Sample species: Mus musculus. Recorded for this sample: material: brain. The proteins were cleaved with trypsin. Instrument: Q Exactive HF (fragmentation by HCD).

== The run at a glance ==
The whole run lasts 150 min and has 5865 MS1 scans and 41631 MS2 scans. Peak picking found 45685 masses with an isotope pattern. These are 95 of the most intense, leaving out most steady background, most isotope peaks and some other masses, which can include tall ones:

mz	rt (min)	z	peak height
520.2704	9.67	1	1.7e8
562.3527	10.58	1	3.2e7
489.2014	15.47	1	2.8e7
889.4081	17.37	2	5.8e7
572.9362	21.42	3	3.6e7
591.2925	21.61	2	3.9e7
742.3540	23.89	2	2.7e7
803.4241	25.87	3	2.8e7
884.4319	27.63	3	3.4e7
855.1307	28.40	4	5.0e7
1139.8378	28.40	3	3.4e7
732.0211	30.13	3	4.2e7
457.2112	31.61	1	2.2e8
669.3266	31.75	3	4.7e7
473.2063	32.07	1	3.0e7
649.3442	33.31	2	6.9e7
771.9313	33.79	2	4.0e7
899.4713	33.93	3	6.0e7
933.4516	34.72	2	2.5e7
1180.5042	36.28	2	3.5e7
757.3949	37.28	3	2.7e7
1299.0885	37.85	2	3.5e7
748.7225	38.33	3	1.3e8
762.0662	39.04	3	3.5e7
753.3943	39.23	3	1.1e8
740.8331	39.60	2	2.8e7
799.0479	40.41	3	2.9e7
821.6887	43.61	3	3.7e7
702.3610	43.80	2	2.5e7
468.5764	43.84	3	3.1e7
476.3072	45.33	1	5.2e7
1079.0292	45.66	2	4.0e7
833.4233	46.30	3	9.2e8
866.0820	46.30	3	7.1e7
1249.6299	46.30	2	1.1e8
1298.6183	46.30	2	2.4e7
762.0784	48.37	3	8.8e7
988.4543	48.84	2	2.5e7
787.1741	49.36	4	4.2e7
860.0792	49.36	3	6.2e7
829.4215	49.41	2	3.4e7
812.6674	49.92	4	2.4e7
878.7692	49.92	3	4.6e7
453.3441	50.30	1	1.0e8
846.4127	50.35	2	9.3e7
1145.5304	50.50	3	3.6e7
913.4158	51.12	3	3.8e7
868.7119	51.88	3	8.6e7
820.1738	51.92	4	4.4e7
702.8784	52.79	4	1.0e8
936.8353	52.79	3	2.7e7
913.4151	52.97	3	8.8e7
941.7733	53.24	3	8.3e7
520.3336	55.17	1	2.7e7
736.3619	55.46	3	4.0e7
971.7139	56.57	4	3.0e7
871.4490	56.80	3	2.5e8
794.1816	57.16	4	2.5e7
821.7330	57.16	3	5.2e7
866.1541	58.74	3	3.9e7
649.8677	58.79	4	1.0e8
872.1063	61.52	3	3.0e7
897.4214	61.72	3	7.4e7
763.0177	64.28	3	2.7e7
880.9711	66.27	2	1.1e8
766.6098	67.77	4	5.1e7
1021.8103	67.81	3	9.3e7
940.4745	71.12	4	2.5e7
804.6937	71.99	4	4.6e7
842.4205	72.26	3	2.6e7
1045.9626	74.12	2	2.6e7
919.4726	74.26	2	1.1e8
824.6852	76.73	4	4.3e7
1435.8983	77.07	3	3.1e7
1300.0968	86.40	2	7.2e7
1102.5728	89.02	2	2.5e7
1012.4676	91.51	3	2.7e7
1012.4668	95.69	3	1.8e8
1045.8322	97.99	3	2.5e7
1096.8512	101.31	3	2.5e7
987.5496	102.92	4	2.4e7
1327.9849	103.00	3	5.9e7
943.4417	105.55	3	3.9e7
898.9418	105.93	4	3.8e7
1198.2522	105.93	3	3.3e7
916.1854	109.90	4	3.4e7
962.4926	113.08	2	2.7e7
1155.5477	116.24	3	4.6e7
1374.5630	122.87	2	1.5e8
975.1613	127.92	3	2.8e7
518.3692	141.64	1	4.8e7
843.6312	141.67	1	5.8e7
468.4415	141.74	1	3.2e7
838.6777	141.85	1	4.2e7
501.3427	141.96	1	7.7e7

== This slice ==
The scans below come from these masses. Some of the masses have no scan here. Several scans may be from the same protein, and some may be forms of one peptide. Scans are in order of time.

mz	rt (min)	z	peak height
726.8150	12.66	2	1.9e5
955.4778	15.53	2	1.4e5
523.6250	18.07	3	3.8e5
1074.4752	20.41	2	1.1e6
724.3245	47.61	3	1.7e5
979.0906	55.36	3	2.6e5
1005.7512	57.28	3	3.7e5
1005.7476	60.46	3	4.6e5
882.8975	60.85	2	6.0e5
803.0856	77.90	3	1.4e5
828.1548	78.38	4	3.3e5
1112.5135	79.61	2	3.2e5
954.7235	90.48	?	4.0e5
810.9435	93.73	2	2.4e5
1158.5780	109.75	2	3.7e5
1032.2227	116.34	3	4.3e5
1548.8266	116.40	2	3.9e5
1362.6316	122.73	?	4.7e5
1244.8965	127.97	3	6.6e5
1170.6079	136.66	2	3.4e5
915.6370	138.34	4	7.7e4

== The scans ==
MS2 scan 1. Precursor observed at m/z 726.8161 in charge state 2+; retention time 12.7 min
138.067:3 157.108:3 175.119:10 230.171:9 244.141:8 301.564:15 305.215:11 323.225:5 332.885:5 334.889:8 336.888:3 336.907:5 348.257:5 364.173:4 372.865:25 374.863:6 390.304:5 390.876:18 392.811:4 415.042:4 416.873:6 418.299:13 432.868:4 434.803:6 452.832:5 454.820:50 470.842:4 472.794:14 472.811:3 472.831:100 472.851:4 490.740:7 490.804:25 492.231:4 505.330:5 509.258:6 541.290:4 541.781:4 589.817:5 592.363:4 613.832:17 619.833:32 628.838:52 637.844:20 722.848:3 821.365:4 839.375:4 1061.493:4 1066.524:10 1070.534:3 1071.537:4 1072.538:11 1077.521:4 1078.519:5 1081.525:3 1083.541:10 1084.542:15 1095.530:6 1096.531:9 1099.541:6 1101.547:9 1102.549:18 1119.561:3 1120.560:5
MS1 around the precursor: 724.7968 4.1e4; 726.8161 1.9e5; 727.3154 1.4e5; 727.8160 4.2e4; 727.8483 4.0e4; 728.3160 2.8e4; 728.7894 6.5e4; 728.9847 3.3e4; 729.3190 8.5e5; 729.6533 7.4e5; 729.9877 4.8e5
Best hit: [TMTpro]-LSSS[Phospho]SQHS[Phospho]R - 45%; or [TMTpro]-LSSSS[Phospho]QHS[Phospho]R - 40%; or [TMTpro]-LSS[Phospho]SSQHS[Phospho]R - 5%
Same sequence; the site is what is uncertain.
Fragment ions (top candidate):
y1	175.119
b1	418.299
b2	505.330
b3	592.363
y1-H2O	157.108
y2-H3PO4	244.141
y4-H3PO4	509.258
a1	390.304
tag ion	305.215

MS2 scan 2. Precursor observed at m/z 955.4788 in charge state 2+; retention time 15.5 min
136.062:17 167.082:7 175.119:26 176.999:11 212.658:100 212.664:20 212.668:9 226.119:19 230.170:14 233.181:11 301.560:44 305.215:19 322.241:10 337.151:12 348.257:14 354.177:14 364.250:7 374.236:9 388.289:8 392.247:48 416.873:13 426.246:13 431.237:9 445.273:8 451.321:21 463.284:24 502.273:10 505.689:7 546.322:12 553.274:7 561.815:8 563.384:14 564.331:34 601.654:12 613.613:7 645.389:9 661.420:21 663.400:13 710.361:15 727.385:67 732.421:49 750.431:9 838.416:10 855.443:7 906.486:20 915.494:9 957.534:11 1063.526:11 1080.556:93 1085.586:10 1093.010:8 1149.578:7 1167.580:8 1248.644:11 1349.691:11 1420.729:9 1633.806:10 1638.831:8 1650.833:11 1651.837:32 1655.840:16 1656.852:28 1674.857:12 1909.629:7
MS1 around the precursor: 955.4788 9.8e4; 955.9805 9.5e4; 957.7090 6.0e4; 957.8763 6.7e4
Best hit: [TMTpro]-SATVS[Phospho]PQQPQAQQR - 99%
Fragment ions:
y1	175.119
y3	431.237
y4	502.273
y6	727.385
y7	855.443
y9	1080.556
b1	392.247
b2	463.284
b3	564.331
b4	663.400
y6-NH3	710.361
y7-NH3	838.416
y9-NH3	1063.526
y10-H3PO4	1149.578
y11-H3PO4	1248.644
y12-H3PO4	1349.691
y13-H3PO4	1420.729
b2-H2O	445.273
b3-H2O	546.322
b4-H2O	645.389
b5-H3PO4	732.421
b7-H3PO4	957.534
b8-H3PO4	1085.586
a1	364.250
precursor-H3PO4²⁺	906.486
PQ internal	226.119
PQQ internal	354.177
PQAQQ internal	553.274
tag ion	305.215

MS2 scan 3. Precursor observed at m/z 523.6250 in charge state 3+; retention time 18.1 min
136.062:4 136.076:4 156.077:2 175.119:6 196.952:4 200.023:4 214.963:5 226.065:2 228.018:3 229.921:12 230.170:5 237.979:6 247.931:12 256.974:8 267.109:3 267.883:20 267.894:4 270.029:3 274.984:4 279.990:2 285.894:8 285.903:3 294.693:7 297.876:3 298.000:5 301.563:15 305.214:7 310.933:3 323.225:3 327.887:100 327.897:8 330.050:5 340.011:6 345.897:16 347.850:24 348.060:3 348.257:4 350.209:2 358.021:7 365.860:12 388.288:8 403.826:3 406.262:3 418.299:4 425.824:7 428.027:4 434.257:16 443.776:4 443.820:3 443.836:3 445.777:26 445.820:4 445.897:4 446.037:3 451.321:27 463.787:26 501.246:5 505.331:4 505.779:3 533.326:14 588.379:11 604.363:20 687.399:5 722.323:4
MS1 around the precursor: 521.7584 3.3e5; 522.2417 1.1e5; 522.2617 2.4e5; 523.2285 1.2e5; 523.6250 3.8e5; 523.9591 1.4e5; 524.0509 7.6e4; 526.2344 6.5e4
Best hit: [TMTpro]-EVAM[Oxidation]TEHK[TMTpro] - 55%
Fragment ions:
y1	451.321
y2	588.379
y2²⁺	294.693
b1	434.257
b2	533.326
b3	604.363
y3-H2O²⁺	350.209
b4-CH4SO	687.399
a1	406.262
a2	505.331
tag ion	305.214

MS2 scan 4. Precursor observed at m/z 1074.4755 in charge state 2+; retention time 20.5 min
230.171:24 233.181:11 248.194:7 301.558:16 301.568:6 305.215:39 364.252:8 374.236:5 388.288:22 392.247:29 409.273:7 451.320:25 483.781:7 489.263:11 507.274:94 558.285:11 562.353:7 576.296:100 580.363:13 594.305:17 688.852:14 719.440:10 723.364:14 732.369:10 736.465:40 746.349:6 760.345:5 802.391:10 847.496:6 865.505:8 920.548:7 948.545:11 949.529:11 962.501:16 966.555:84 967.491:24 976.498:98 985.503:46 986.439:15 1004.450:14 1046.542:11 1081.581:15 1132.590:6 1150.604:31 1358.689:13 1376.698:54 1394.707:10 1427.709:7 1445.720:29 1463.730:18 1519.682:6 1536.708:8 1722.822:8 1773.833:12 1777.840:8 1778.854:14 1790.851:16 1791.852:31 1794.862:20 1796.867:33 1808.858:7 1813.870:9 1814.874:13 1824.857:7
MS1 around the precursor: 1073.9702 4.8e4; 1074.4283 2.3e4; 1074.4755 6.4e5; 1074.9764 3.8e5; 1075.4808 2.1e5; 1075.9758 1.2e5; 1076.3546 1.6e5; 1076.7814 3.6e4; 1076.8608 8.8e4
Best hit: [TMTpro]-SDS[Phospho]PES[Phospho]DTEREK[TMTpro] - 98%
Fragment ions:
y1	451.320
y2	580.363
y3	736.465
y4	865.505
y5	966.555
y6	1081.581
b1	392.247
b2	507.274
y2-H2O	562.353
y3-NH3	719.440
y4-H2O	847.496
y5-H2O	948.545
y5-NH3	949.529
y7-H3PO4	1150.604
y9-H3PO4	1376.698
y9-H3PO4²⁺	688.852
b2-H2O	489.263
b3-H3PO4	576.296
b5-H3PO4	802.391
a1	364.252
tag ion	305.215

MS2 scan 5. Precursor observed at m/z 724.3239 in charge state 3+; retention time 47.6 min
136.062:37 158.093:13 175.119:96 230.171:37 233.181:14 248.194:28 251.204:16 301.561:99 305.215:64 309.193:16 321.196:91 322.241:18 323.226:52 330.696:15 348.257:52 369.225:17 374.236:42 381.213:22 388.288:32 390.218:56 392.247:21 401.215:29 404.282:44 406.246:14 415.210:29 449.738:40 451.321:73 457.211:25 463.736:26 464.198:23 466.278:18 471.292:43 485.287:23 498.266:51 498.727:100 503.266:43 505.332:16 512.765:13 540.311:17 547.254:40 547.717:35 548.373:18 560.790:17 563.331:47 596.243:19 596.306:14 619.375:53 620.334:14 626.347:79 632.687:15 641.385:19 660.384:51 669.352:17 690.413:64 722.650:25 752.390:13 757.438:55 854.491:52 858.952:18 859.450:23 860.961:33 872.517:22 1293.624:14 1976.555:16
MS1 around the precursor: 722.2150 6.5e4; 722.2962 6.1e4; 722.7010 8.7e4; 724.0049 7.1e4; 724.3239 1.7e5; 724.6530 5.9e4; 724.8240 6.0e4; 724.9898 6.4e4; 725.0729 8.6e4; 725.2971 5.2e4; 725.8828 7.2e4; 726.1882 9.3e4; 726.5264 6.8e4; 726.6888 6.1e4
Best hit: [TMTpro]-VTNAIS[Phospho]PES[Phospho]S[Phospho]PGVGRR - 80%
Fragment ions:
y1	175.119
y6	641.385
y6²⁺	321.196
b1	404.282
b2	505.332
b3	619.375
b4	690.413
y1-NH3	158.093
b6-H3PO4	872.517
tag ion	305.215

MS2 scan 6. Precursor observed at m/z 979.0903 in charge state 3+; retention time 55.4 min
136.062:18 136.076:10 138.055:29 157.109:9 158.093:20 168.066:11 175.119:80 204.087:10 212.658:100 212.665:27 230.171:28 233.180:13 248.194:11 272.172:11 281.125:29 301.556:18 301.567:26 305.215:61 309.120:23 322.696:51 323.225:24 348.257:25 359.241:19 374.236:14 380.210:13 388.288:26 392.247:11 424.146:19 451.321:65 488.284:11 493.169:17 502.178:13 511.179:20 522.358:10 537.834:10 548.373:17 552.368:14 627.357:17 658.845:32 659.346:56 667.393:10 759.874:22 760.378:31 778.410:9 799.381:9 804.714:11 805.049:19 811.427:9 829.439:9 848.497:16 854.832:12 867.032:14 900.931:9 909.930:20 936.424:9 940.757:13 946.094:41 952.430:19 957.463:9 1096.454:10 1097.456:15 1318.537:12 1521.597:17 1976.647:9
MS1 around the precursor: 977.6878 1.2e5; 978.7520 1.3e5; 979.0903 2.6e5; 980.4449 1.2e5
Best hit: [Acetyl]-AGS[Phospho]ADSYTSRPSDSDVSLEEDREAIR - 40%; or [Acetyl]-AGSADSYTSRPS[Phospho]DSDVSLEEDREAIR - 15%; or [Acetyl]-AGSADS[Phospho]YTSRPSDSDVSLEEDREAIR - 10%; or [Acetyl]-AGSADSYTS[Phospho]RPSDSDVSLEEDREAIR - 10%
Same sequence; the site is what is uncertain.
Fragment ions (top candidate):
y1	175.119
y3	359.241
y4	488.284
y5²⁺	322.696
y6²⁺	380.210
y11²⁺	658.845
y13²⁺	759.874
y1-H2O	157.109
y1-NH3	158.093
y5-NH3	627.357
b21-H3PO4²⁺	1097.456
PSDSD internal	502.178
imm(Y)	136.076
y13²⁺ 13C	760.378

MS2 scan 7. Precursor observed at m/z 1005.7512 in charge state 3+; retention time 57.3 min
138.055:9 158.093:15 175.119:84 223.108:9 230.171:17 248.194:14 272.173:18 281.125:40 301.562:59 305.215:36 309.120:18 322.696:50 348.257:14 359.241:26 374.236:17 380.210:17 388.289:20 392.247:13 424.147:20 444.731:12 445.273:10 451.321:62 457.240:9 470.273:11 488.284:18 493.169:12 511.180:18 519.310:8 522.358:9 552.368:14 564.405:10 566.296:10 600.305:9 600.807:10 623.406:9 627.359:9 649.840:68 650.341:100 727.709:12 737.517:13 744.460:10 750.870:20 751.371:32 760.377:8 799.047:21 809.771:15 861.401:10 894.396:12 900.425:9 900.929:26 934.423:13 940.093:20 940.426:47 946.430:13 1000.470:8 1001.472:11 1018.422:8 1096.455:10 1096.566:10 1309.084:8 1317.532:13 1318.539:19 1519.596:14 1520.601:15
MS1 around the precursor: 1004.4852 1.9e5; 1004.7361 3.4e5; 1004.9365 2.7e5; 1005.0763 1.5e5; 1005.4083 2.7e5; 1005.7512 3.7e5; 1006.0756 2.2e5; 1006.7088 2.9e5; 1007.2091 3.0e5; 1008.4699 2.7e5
Best hit: [Acetyl]-AGS[Phospho]ADSYTSRPSDSDVS[Phospho]LEEDREAIR - 45%; or [Acetyl]-AGSADS[Phospho]YTSRPSDSDVS[Phospho]LEEDREAIR - 15%; or [Acetyl]-AGSADSYTS[Phospho]RPSDSDVS[Phospho]LEEDREAIR - 10%; or [Acetyl]-AGSADSYT[Phospho]SRPSDSDVS[Phospho]LEEDREAIR - 10%
Same sequence; the site is what is uncertain.
Fragment ions (top candidate):
y1	175.119
y3	359.241
y4	488.284
y5²⁺	322.696
y6²⁺	380.210
y7²⁺	444.731
y1-NH3	158.093
y4-H2O	470.273
y5-NH3	627.359
y8-NH3	1000.470
y10-H3PO4²⁺	600.305
y11-H3PO4²⁺	649.840
y13-H3PO4²⁺	750.870
y16-H3PO4²⁺	900.425
y10-H3PO4²⁺ 13C	600.807
y11-H3PO4²⁺ 13C	650.341
y13-H3PO4²⁺ 13C	751.371

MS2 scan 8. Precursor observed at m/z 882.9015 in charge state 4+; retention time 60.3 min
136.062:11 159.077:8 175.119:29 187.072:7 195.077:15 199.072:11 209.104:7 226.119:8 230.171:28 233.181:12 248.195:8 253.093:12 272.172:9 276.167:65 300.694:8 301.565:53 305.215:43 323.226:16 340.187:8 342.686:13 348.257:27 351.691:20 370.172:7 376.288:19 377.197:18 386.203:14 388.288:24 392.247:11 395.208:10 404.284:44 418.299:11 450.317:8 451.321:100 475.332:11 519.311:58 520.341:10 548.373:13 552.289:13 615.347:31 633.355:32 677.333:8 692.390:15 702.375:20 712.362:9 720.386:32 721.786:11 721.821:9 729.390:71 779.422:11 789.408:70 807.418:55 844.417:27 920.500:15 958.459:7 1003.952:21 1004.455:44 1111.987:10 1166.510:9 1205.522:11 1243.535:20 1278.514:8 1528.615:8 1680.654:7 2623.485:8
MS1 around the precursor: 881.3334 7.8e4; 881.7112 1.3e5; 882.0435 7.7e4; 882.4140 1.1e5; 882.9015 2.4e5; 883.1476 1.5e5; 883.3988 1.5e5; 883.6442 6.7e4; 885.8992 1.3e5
Best hit: [TMTpro]-VDNSSLTGESEPQTRSPDC[Carbamidomethyl]T[Phospho]HDNPLETR picked at isotope +2 - 25%; or [TMTpro]-VDNSSLTGESEPQTRS[Phospho]PDC[Carbamidomethyl]THDNPLETR picked at isotope +2 - 20%; or [TMTpro]-VDNSSLTGES[Phospho]EPQTRSPDC[Carbamidomethyl]THDNPLETR picked at isotope +2 - 15%; or [TMTpro]-VDNSSLT[Phospho]GESEPQTRSPDC[Carbamidomethyl]THDNPLETR picked at isotope +2 - 15%
Same sequence; the site is what is uncertain.
Fragment ions (top candidate):
y1	175.119
y2	276.167
y5	615.347
y6	729.390
y7	844.417
b1	404.284
b2	519.311
b3	633.355
b4	720.386
b5	807.418
b6	920.500
y6-NH3	712.362
b4-H2O	702.375
b5-H2O	789.408
a1	376.288
a4	692.390
a5	779.422
TG internal	159.077
GE internal	187.072
PQ internal	226.119
HD internal	253.093
PLE internal	340.187
tag ion	305.215

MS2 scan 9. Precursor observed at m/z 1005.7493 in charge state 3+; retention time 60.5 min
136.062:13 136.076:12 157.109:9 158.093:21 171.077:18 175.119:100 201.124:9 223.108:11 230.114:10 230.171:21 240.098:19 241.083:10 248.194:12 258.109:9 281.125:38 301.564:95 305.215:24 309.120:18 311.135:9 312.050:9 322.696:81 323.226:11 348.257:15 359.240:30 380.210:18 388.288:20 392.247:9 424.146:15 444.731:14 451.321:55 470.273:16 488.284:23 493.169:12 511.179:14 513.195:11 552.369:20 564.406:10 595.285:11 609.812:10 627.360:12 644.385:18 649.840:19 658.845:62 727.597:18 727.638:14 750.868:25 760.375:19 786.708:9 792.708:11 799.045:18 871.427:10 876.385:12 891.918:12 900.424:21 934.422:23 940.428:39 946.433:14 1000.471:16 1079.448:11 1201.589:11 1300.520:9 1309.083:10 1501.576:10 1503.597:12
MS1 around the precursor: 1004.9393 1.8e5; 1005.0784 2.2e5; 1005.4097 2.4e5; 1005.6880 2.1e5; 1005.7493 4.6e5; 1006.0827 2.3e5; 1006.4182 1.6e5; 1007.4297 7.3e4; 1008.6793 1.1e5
Best hit: [Acetyl]-AGSADS[Phospho]YTSRPSDS[Phospho]DVSLEEDREAIR - 25%; or [Acetyl]-AGSADSYTS[Phospho]RPSDS[Phospho]DVSLEEDREAIR - 15%; or [Acetyl]-AGSADSYT[Phospho]SRPSDS[Phospho]DVSLEEDREAIR - 10%; or [Acetyl]-AGSADS[Phospho]YTSRPSDSDVS[Phospho]LEEDREAIR - 10%
Same sequence; the site is what is uncertain.
Fragment ions (top candidate):
y1	175.119
y3	359.240
y4	488.284
y5	644.385
y5²⁺	322.696
y6²⁺	380.210
y7²⁺	444.731
y11²⁺	658.845
b2	171.077
b3	258.109
y1-H2O	157.109
y1-NH3	158.093
y4-H2O	470.273
y5-NH3	627.360
y7-NH3	871.427
y8-NH3	1000.471
y11-H2O²⁺	649.840
y13-H3PO4²⁺	750.868
y16-H3PO4²⁺	900.424
b3-H2O	240.098
b4-H2O	311.135
b6-H3PO4	513.195
a3	230.114
SL internal	201.124
imm(Y)	136.076

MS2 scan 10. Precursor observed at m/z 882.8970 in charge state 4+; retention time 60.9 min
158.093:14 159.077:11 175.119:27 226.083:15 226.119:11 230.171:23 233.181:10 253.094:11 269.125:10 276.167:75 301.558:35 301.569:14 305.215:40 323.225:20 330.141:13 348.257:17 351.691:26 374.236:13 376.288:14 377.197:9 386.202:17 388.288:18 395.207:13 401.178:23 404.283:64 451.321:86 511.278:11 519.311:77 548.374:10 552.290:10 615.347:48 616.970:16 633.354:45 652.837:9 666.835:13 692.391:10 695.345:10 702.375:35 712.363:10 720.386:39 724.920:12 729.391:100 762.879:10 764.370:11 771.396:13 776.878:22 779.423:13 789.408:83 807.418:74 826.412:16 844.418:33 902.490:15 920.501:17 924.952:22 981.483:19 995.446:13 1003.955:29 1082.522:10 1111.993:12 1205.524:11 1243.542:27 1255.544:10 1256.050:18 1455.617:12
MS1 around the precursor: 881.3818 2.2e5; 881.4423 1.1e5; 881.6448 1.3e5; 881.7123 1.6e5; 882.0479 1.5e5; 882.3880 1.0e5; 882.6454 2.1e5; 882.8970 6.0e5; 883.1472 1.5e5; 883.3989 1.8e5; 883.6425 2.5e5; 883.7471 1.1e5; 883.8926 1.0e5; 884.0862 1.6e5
Best hit: [TMTpro]-VDNSSLTGES[Phospho]EPQ[Deamidated]TRSPDC[Carbamidomethyl]THDNPLETR picked at isotope +1 - 70%; or [TMTpro]-VDNSSLTGESEPQTRS[Phospho]PDC[Carbamidomethyl]THDNPLETR picked at isotope +2 - 10%; or [TMTpro]-VDNSSLTGES[Phospho]EPQTRSPDC[Carbamidomethyl]THDNPLETR picked at isotope +2 - 5%
Fragment ions (top candidate):
y1	175.119
y2	276.167
y5	615.347
y6	729.391
y7	844.418
y8	981.483
y9	1082.522
b1	404.283
b2	519.311
b3	633.354
b4	720.386
b5	807.418
b6	920.501
y1-NH3	158.093
y6-NH3	712.363
y7-H2O	826.412
y17-H2O²⁺	1003.955
y19-H3PO4²⁺	1111.993
y22-H3PO4²⁺	1255.544
b4-H2O	702.375
b5-H2O	789.408
b6-H2O	902.490
a1	376.288
a4	692.391
a5	779.423
TG internal	159.077
HD internal	253.094
tag ion	305.215
y22-H3PO4²⁺ 13C	1256.050

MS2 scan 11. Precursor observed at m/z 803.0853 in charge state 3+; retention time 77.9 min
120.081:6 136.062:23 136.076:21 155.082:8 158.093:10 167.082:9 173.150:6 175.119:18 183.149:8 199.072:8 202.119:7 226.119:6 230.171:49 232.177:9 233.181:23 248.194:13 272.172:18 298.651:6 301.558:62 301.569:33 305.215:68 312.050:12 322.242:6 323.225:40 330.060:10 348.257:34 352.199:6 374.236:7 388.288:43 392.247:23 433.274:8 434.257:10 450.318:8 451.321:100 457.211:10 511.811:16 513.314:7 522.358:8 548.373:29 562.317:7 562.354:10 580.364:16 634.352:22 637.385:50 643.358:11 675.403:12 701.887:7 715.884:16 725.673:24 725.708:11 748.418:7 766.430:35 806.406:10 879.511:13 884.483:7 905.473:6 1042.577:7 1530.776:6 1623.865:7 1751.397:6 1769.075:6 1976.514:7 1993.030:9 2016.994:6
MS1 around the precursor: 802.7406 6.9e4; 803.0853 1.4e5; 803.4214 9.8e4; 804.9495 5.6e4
Best hit: [TMTpro]-SK[TMTpro]S[Phospho]EMNYIEGEK[TMTpro] - 90%; or [TMTpro]-S[Phospho]K[TMTpro]SEMNYIEGEK[TMTpro] - 5%
Same sequence; the site is what is uncertain.
Fragment ions (top candidate):
y1	451.321
y2	580.364
y3	637.385
y4	766.430
y5	879.511
y6	1042.577
b1	392.247
y2-H2O	562.354
y4-H2O	748.418
b4-H3PO4²⁺	511.811
b6-H3PO4²⁺	634.352
b7-H3PO4²⁺	715.884
imm(Y)	136.076
tag ion	305.215

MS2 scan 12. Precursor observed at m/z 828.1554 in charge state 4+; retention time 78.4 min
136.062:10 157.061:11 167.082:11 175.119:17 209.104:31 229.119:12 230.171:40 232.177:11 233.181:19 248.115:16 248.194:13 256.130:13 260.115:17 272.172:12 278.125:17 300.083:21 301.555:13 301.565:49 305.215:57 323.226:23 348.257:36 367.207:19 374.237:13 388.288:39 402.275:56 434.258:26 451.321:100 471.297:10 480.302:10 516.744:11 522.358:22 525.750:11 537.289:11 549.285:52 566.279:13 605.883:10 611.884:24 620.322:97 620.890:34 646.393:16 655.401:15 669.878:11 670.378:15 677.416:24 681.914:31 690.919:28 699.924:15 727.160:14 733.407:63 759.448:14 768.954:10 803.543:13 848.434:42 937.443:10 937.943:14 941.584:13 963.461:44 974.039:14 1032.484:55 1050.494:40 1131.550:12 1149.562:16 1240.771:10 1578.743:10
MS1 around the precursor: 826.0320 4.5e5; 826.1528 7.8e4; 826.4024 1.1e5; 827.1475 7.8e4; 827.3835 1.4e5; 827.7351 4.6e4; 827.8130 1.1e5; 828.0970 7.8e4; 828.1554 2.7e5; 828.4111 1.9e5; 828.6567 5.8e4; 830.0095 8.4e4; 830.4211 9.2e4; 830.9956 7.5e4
Best hit: [TMTpro]-EDALDDSVSSSS[Phospho]VHASPLASS[Phospho]PVRK[TMTpro] - 25%; or [TMTpro]-EDALDDSVSSS[Phospho]SVHASPLASS[Phospho]PVRK[TMTpro] - 20%; or [TMTpro]-EDALDDSVSS[Phospho]SSVHASPLASS[Phospho]PVRK[TMTpro] - 20%; or [TMTpro]-EDALDDSVSSSSVHAS[Phospho]PLASS[Phospho]PVRK[TMTpro] - 10%
Same sequence; the site is what is uncertain.
Fragment ions (top candidate):
y1	451.321
y4	803.543
y4²⁺	402.275
y9²⁺	669.878
b1	434.258
b2	549.285
b3	620.322
b4	733.407
b5	848.434
b6	963.461
b7	1050.494
b8	1149.562
y6-H3PO4²⁺	480.302
y9-H3PO4	1240.771
y9-H3PO4²⁺	620.890
y11-H3PO4²⁺	699.924
b7-H2O	1032.484
b8-H2O	1131.550
b13-H3PO4	1578.743
b16-H3PO4²⁺	937.443
HA internal	209.104
LD internal	229.119
ASP internal	256.130
tag ion	305.215
y9²⁺ 13C	670.378
b16-H3PO4²⁺ 13C	937.943

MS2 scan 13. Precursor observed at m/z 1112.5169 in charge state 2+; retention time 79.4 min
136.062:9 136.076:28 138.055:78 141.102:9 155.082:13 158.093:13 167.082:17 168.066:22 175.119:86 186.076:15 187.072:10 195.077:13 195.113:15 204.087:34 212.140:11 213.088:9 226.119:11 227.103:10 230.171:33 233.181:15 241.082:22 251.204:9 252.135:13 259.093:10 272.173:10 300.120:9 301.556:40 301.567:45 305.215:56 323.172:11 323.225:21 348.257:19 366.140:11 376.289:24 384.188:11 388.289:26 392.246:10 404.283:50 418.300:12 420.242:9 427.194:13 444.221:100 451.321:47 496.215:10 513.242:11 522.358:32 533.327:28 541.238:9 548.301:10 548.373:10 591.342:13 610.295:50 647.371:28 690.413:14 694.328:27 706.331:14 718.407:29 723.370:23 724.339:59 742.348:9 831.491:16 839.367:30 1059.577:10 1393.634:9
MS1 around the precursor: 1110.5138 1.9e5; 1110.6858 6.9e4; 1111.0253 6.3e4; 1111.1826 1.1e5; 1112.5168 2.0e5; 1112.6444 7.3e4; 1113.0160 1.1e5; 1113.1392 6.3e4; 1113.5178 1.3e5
Best hit: [TMTpro]-VENALNNLDDNPS[Phospho]PGDR - 99%
Fragment ions:
y1	175.119
y4	444.221
b1	404.283
b2	533.327
b3	647.371
b4	718.407
b5	831.491
b7	1059.577
y1-NH3	158.093
y4-NH3	427.194
y5-H3PO4	513.242
y6-H3PO4	610.295
y7-H3PO4	724.339
y8-H3PO4	839.367
a1	376.289
a4	690.413
tag ion	305.215

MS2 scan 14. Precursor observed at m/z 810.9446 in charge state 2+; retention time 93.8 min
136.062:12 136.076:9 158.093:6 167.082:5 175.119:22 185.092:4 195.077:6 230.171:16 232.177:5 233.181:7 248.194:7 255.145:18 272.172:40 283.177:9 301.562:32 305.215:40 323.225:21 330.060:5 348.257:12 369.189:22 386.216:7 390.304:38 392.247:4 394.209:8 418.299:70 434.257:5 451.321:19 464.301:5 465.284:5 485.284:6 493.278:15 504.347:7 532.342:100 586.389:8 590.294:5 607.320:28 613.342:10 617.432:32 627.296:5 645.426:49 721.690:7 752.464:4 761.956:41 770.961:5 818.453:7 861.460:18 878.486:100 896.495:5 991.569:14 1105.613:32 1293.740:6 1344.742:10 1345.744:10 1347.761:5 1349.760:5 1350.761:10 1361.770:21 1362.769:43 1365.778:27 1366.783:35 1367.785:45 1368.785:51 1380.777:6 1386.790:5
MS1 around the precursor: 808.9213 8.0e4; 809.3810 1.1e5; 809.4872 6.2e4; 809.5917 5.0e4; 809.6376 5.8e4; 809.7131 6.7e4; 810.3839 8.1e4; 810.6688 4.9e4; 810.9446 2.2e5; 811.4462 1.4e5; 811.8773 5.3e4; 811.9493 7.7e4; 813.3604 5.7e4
Best hit: [TMTpro]-LNIPVS[Phospho]QVNPR - 99%
Fragment ions:
y1	175.119
y2	272.172
y3	386.216
y4	485.284
y5	613.342
b1	418.299
b2	532.342
b3	645.426
y1-NH3	158.093
y2-NH3	255.145
y3-NH3	369.189
y8-H3PO4	878.486
y9-H3PO4	991.569
y10-H3PO4	1105.613
a1	390.304
a2	504.347
a3	617.432
precursor-H3PO4²⁺	761.956
tag ion	305.215

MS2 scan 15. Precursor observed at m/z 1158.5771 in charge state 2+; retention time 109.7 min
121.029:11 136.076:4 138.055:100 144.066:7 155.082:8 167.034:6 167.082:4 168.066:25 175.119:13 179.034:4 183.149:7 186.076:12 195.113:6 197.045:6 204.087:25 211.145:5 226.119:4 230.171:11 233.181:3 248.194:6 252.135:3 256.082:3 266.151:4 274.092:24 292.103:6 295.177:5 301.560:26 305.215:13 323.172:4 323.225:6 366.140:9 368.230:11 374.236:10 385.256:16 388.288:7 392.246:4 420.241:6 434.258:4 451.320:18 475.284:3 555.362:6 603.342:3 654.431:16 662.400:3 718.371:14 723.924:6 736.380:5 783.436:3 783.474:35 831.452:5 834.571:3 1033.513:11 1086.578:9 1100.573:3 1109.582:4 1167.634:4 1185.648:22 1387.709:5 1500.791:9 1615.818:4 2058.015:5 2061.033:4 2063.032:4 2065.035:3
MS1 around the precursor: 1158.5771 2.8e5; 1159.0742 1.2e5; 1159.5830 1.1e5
Best hit: [TMTpro]-ST[Phospho]QDLSDVSTDEVGIPLR - 55%; or [TMTpro]-S[Phospho]TQDLSDVSTDEVGIPLR - 30%
Same sequence; the site is what is uncertain.
Fragment ions (top candidate):
y1	175.119
y3	385.256
y5	555.362
y6	654.431
y7	783.474
y10	1086.578
y11	1185.648
y13	1387.709
y14	1500.791
y15	1615.818
b1	392.246
y3-NH3	368.230
y11-H2O	1167.634
b2-H3PO4	475.284
b3-H3PO4	603.342
b4-H3PO4	718.371
b5-H3PO4	831.452
b7-H3PO4	1033.513
precursor-H3PO4²⁺	1109.582
tag ion	305.215

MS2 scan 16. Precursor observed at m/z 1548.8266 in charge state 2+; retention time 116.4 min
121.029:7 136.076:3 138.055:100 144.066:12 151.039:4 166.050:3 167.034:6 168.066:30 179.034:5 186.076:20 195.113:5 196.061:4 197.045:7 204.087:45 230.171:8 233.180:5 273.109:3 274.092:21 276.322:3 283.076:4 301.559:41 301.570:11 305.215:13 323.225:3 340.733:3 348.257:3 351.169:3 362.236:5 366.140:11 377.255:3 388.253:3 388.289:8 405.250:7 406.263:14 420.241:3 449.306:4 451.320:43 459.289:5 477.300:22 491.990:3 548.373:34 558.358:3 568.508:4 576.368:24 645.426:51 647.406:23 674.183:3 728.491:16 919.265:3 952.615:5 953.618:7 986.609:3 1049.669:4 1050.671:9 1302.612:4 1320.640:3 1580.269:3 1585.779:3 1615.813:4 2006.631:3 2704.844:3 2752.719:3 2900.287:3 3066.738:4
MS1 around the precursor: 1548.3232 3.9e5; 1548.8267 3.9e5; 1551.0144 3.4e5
Best hit: [TMTpro]-TAVAPPPLPGANNSGSET[Phospho]PPPLPPK[TMTpro] picked at isotope +2 - 50%; or [TMTpro]-TAVAPPPLPGANNSGS[Phospho]ETPPPLPPK[TMTpro] picked at isotope +2 - 15%; or [TMTpro]-TAVAPPPLPGANNS[Phospho]GSETPPPLPPK[TMTpro] picked at isotope +2 - 10%; or [TMTpro]-TAVAPPPLPGANN[Deamidated]S[Phospho]GSETPPPLPPK[TMTpro] picked at isotope +1 - 10%
Fragment ions (top candidate):
y1	451.320
y2	548.373
y3	645.426
y6	952.615
y7	1049.669
b1	406.263
b2	477.300
b3	576.368
b4	647.406
b2-H2O	459.289
b3-H2O	558.358
a2	449.306
PPPL internal	405.250
tag ion	305.215
y6 13C	953.618
y7 13C	1050.671

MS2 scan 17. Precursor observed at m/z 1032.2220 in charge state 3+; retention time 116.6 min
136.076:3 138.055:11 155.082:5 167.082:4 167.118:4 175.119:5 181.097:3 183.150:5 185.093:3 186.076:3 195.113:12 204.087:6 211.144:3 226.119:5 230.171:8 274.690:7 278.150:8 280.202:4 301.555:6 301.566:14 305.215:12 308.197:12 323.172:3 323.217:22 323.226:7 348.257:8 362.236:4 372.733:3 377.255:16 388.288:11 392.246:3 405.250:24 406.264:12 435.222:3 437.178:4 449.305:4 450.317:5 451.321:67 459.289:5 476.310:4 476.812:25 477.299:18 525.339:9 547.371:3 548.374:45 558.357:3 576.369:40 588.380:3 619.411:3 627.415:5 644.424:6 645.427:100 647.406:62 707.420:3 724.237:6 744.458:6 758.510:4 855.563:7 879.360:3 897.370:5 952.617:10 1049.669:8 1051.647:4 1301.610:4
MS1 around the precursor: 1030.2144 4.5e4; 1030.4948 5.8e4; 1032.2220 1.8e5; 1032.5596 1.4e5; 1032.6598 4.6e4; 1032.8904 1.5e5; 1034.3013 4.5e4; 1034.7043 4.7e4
Best hit: [TMTpro]-TAVAPPPLPGANNSGSET[Phospho]PPPLPPK[TMTpro] - 60%; or [TMTpro]-TAVAPPPLPGANNSGS[Phospho]ETPPPLPPK[TMTpro] - 20%; or [TMTpro]-TAVAPPPLPGANNS[Phospho]GSETPPPLPPK[TMTpro] - 15%
Same sequence; the site is what is uncertain.
Fragment ions (top candidate):
y1	451.321
y2	548.374
y2²⁺	274.690
y3	645.427
y3²⁺	323.217
y4	758.510
y5	855.563
y6	952.617
y6²⁺	476.812
y7	1049.669
y7²⁺	525.339
b1	406.264
b2	477.299
b3	576.369
b4	647.406
b5	744.458
b8	1051.647
y3-H2O	627.415
b2-H2O	459.289
b3-H2O	558.357
a2	449.305
a4	619.411
PG internal	155.082
PP-CO internal	167.118
PL-CO internal	183.150
PP internal	195.113
PL internal	211.144
PGA internal	226.119
PPL internal	308.197
PPPL internal	405.250
tag ion	305.215

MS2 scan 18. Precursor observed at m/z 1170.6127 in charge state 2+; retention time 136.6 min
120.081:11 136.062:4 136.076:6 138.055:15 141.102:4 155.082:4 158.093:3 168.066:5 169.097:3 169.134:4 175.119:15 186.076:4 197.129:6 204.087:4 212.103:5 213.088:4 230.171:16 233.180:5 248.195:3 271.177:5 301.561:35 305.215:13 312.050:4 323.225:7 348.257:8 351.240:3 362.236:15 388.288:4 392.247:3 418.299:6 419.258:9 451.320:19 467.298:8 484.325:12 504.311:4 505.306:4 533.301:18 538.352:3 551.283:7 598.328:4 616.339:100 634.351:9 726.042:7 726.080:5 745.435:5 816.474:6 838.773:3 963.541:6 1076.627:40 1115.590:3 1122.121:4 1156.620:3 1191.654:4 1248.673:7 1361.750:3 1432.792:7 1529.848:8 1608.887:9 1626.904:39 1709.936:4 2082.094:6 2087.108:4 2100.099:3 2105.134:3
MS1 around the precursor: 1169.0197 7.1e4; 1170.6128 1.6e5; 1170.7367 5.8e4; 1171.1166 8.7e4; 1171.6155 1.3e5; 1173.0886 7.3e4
Best hit: [TMTpro]-GGNT[Phospho]PPALGDLFAGGFPVLR - 99%
Fragment ions:
y1	175.119
y4	484.325
y7	745.435
y8	816.474
y9	963.541
y10	1076.627
y11	1191.654
y12	1248.673
y13	1361.750
y14	1432.792
y15	1529.848
y16	1626.904
b1	362.236
b2	419.258
b3	533.301
y1-NH3	158.093
y2-NH3	271.177
y4-NH3	467.298
y16-H2O	1608.887
y17-H3PO4	1709.936
b4-H3PO4	616.339
a3	505.306
PA-CO internal	141.102
PA internal	169.097
PV-CO internal	169.134
PV internal	197.129
PPALGD internal	551.283
imm(F)	120.081
tag ion	305.215

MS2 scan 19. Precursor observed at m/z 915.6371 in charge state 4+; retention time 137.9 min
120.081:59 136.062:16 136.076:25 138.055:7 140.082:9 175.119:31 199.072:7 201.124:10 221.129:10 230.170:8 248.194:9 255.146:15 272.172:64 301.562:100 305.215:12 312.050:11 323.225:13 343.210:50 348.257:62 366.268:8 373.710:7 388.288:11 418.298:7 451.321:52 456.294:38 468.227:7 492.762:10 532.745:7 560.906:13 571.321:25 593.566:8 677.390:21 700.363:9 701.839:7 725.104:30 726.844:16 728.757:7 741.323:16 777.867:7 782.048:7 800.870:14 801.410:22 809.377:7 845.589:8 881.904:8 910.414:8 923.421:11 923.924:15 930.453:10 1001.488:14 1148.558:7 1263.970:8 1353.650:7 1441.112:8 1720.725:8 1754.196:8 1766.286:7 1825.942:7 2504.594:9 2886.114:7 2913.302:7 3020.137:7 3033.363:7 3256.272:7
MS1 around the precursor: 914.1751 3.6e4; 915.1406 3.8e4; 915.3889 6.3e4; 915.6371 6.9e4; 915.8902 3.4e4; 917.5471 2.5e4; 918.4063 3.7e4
Best hit: unknown

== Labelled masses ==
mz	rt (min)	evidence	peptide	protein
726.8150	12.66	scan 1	[TMTpro]-LSSS[Phospho]SQHS[Phospho]R (site uncertain)	Cacnb4
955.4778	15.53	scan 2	[TMTpro]-SATVS[Phospho]PQQPQAQQR	Sorbs1
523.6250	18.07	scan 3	[TMTpro]-EVAM[Oxidation]TEHK[TMTpro] (uncertain)	Atp1a3, if the peptide is right
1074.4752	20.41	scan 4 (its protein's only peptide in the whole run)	[TMTpro]-SDS[Phospho]PES[Phospho]DTEREK[TMTpro]	Prpf40a (rests on one peptide)
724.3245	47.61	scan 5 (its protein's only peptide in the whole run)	[TMTpro]-VTNAIS[Phospho]PES[Phospho]S[Phospho]PGVGRR (uncertain)	Pcm1, if the peptide is right (rests on one peptide)
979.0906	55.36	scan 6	[Acetyl]-AGS[Phospho]ADSYTSRPSDSDVSLEEDREAIR (only a guess)	a variant or close relative of Cacnb4, if the peptide is right
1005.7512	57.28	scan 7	[Acetyl]-AGS[Phospho]ADSYTSRPSDSDVS[Phospho]LEEDREAIR (only a guess)	a variant or close relative of Cacnb4, if the peptide is right
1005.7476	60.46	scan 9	[Acetyl]-AGSADS[Phospho]YTSRPSDS[Phospho]DVSLEEDREAIR (only a guess)	a variant or close relative of Cacnb4, if the peptide is right
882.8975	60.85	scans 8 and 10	[TMTpro]-VDNSSLTGES[Phospho]EPQ[Deamidated]TRSPDC[Carbamidomethyl]THDNPLETR picked at isotope +1 (modification uncertain)	Atp1a3
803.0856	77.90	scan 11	[TMTpro]-SK[TMTpro]S[Phospho]EMNYIEGEK[TMTpro] (site uncertain)	Sorbs1
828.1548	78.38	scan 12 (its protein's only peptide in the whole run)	[TMTpro]-EDALDDSVSSSS[Phospho]VHASPLASS[Phospho]PVRK[TMTpro] (only a guess)	Ranbp2, if the peptide is right (rests on one peptide)
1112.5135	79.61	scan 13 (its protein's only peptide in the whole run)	[TMTpro]-VENALNNLDDNPS[Phospho]PGDR	Shroom2 (rests on one peptide)
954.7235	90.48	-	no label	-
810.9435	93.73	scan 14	[TMTpro]-LNIPVS[Phospho]QVNPR	Atp1a3 (or a close relative)
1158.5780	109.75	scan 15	[TMTpro]-ST[Phospho]QDLSDVSTDEVGIPLR (site uncertain)	a variant or close relative of Sorbs1
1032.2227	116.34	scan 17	[TMTpro]-TAVAPPPLPGANNSGSET[Phospho]PPPLPPK[TMTpro] (site uncertain)	Wipf3
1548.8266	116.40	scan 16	[TMTpro]-TAVAPPPLPGANNSGSET[Phospho]PPPLPPK[TMTpro] picked at isotope +2 (modification uncertain)	Wipf3
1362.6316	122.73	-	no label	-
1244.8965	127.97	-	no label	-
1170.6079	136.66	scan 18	[TMTpro]-GGNT[Phospho]PPALGDLFAGGFPVLR	Wipf3
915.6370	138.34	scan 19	no label	-

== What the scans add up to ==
- Scans 2, 11 and 15: 3 peptides of Sorbin and SH3 domain-containing protein 1 (Sorbs1, Q62417) or of its close relatives.
- Scans 10 and 14: 2 peptides of Sodium/potassium-transporting ATPase subunit alpha-3 (Atp1a3, Q6PIC6). These scans cover residues 203-230 and 638-648 of its 1013 residues. 1 of the peptides could also come from a close relative. Scans 3 and 8 may belong here too.
- Scans 16, 17 and 18: 2 peptides of WAS/WASL-interacting protein family member 3 (Wipf3, P0C7L0). These scans cover residues 103-122 and 321-345 of its 485 residues.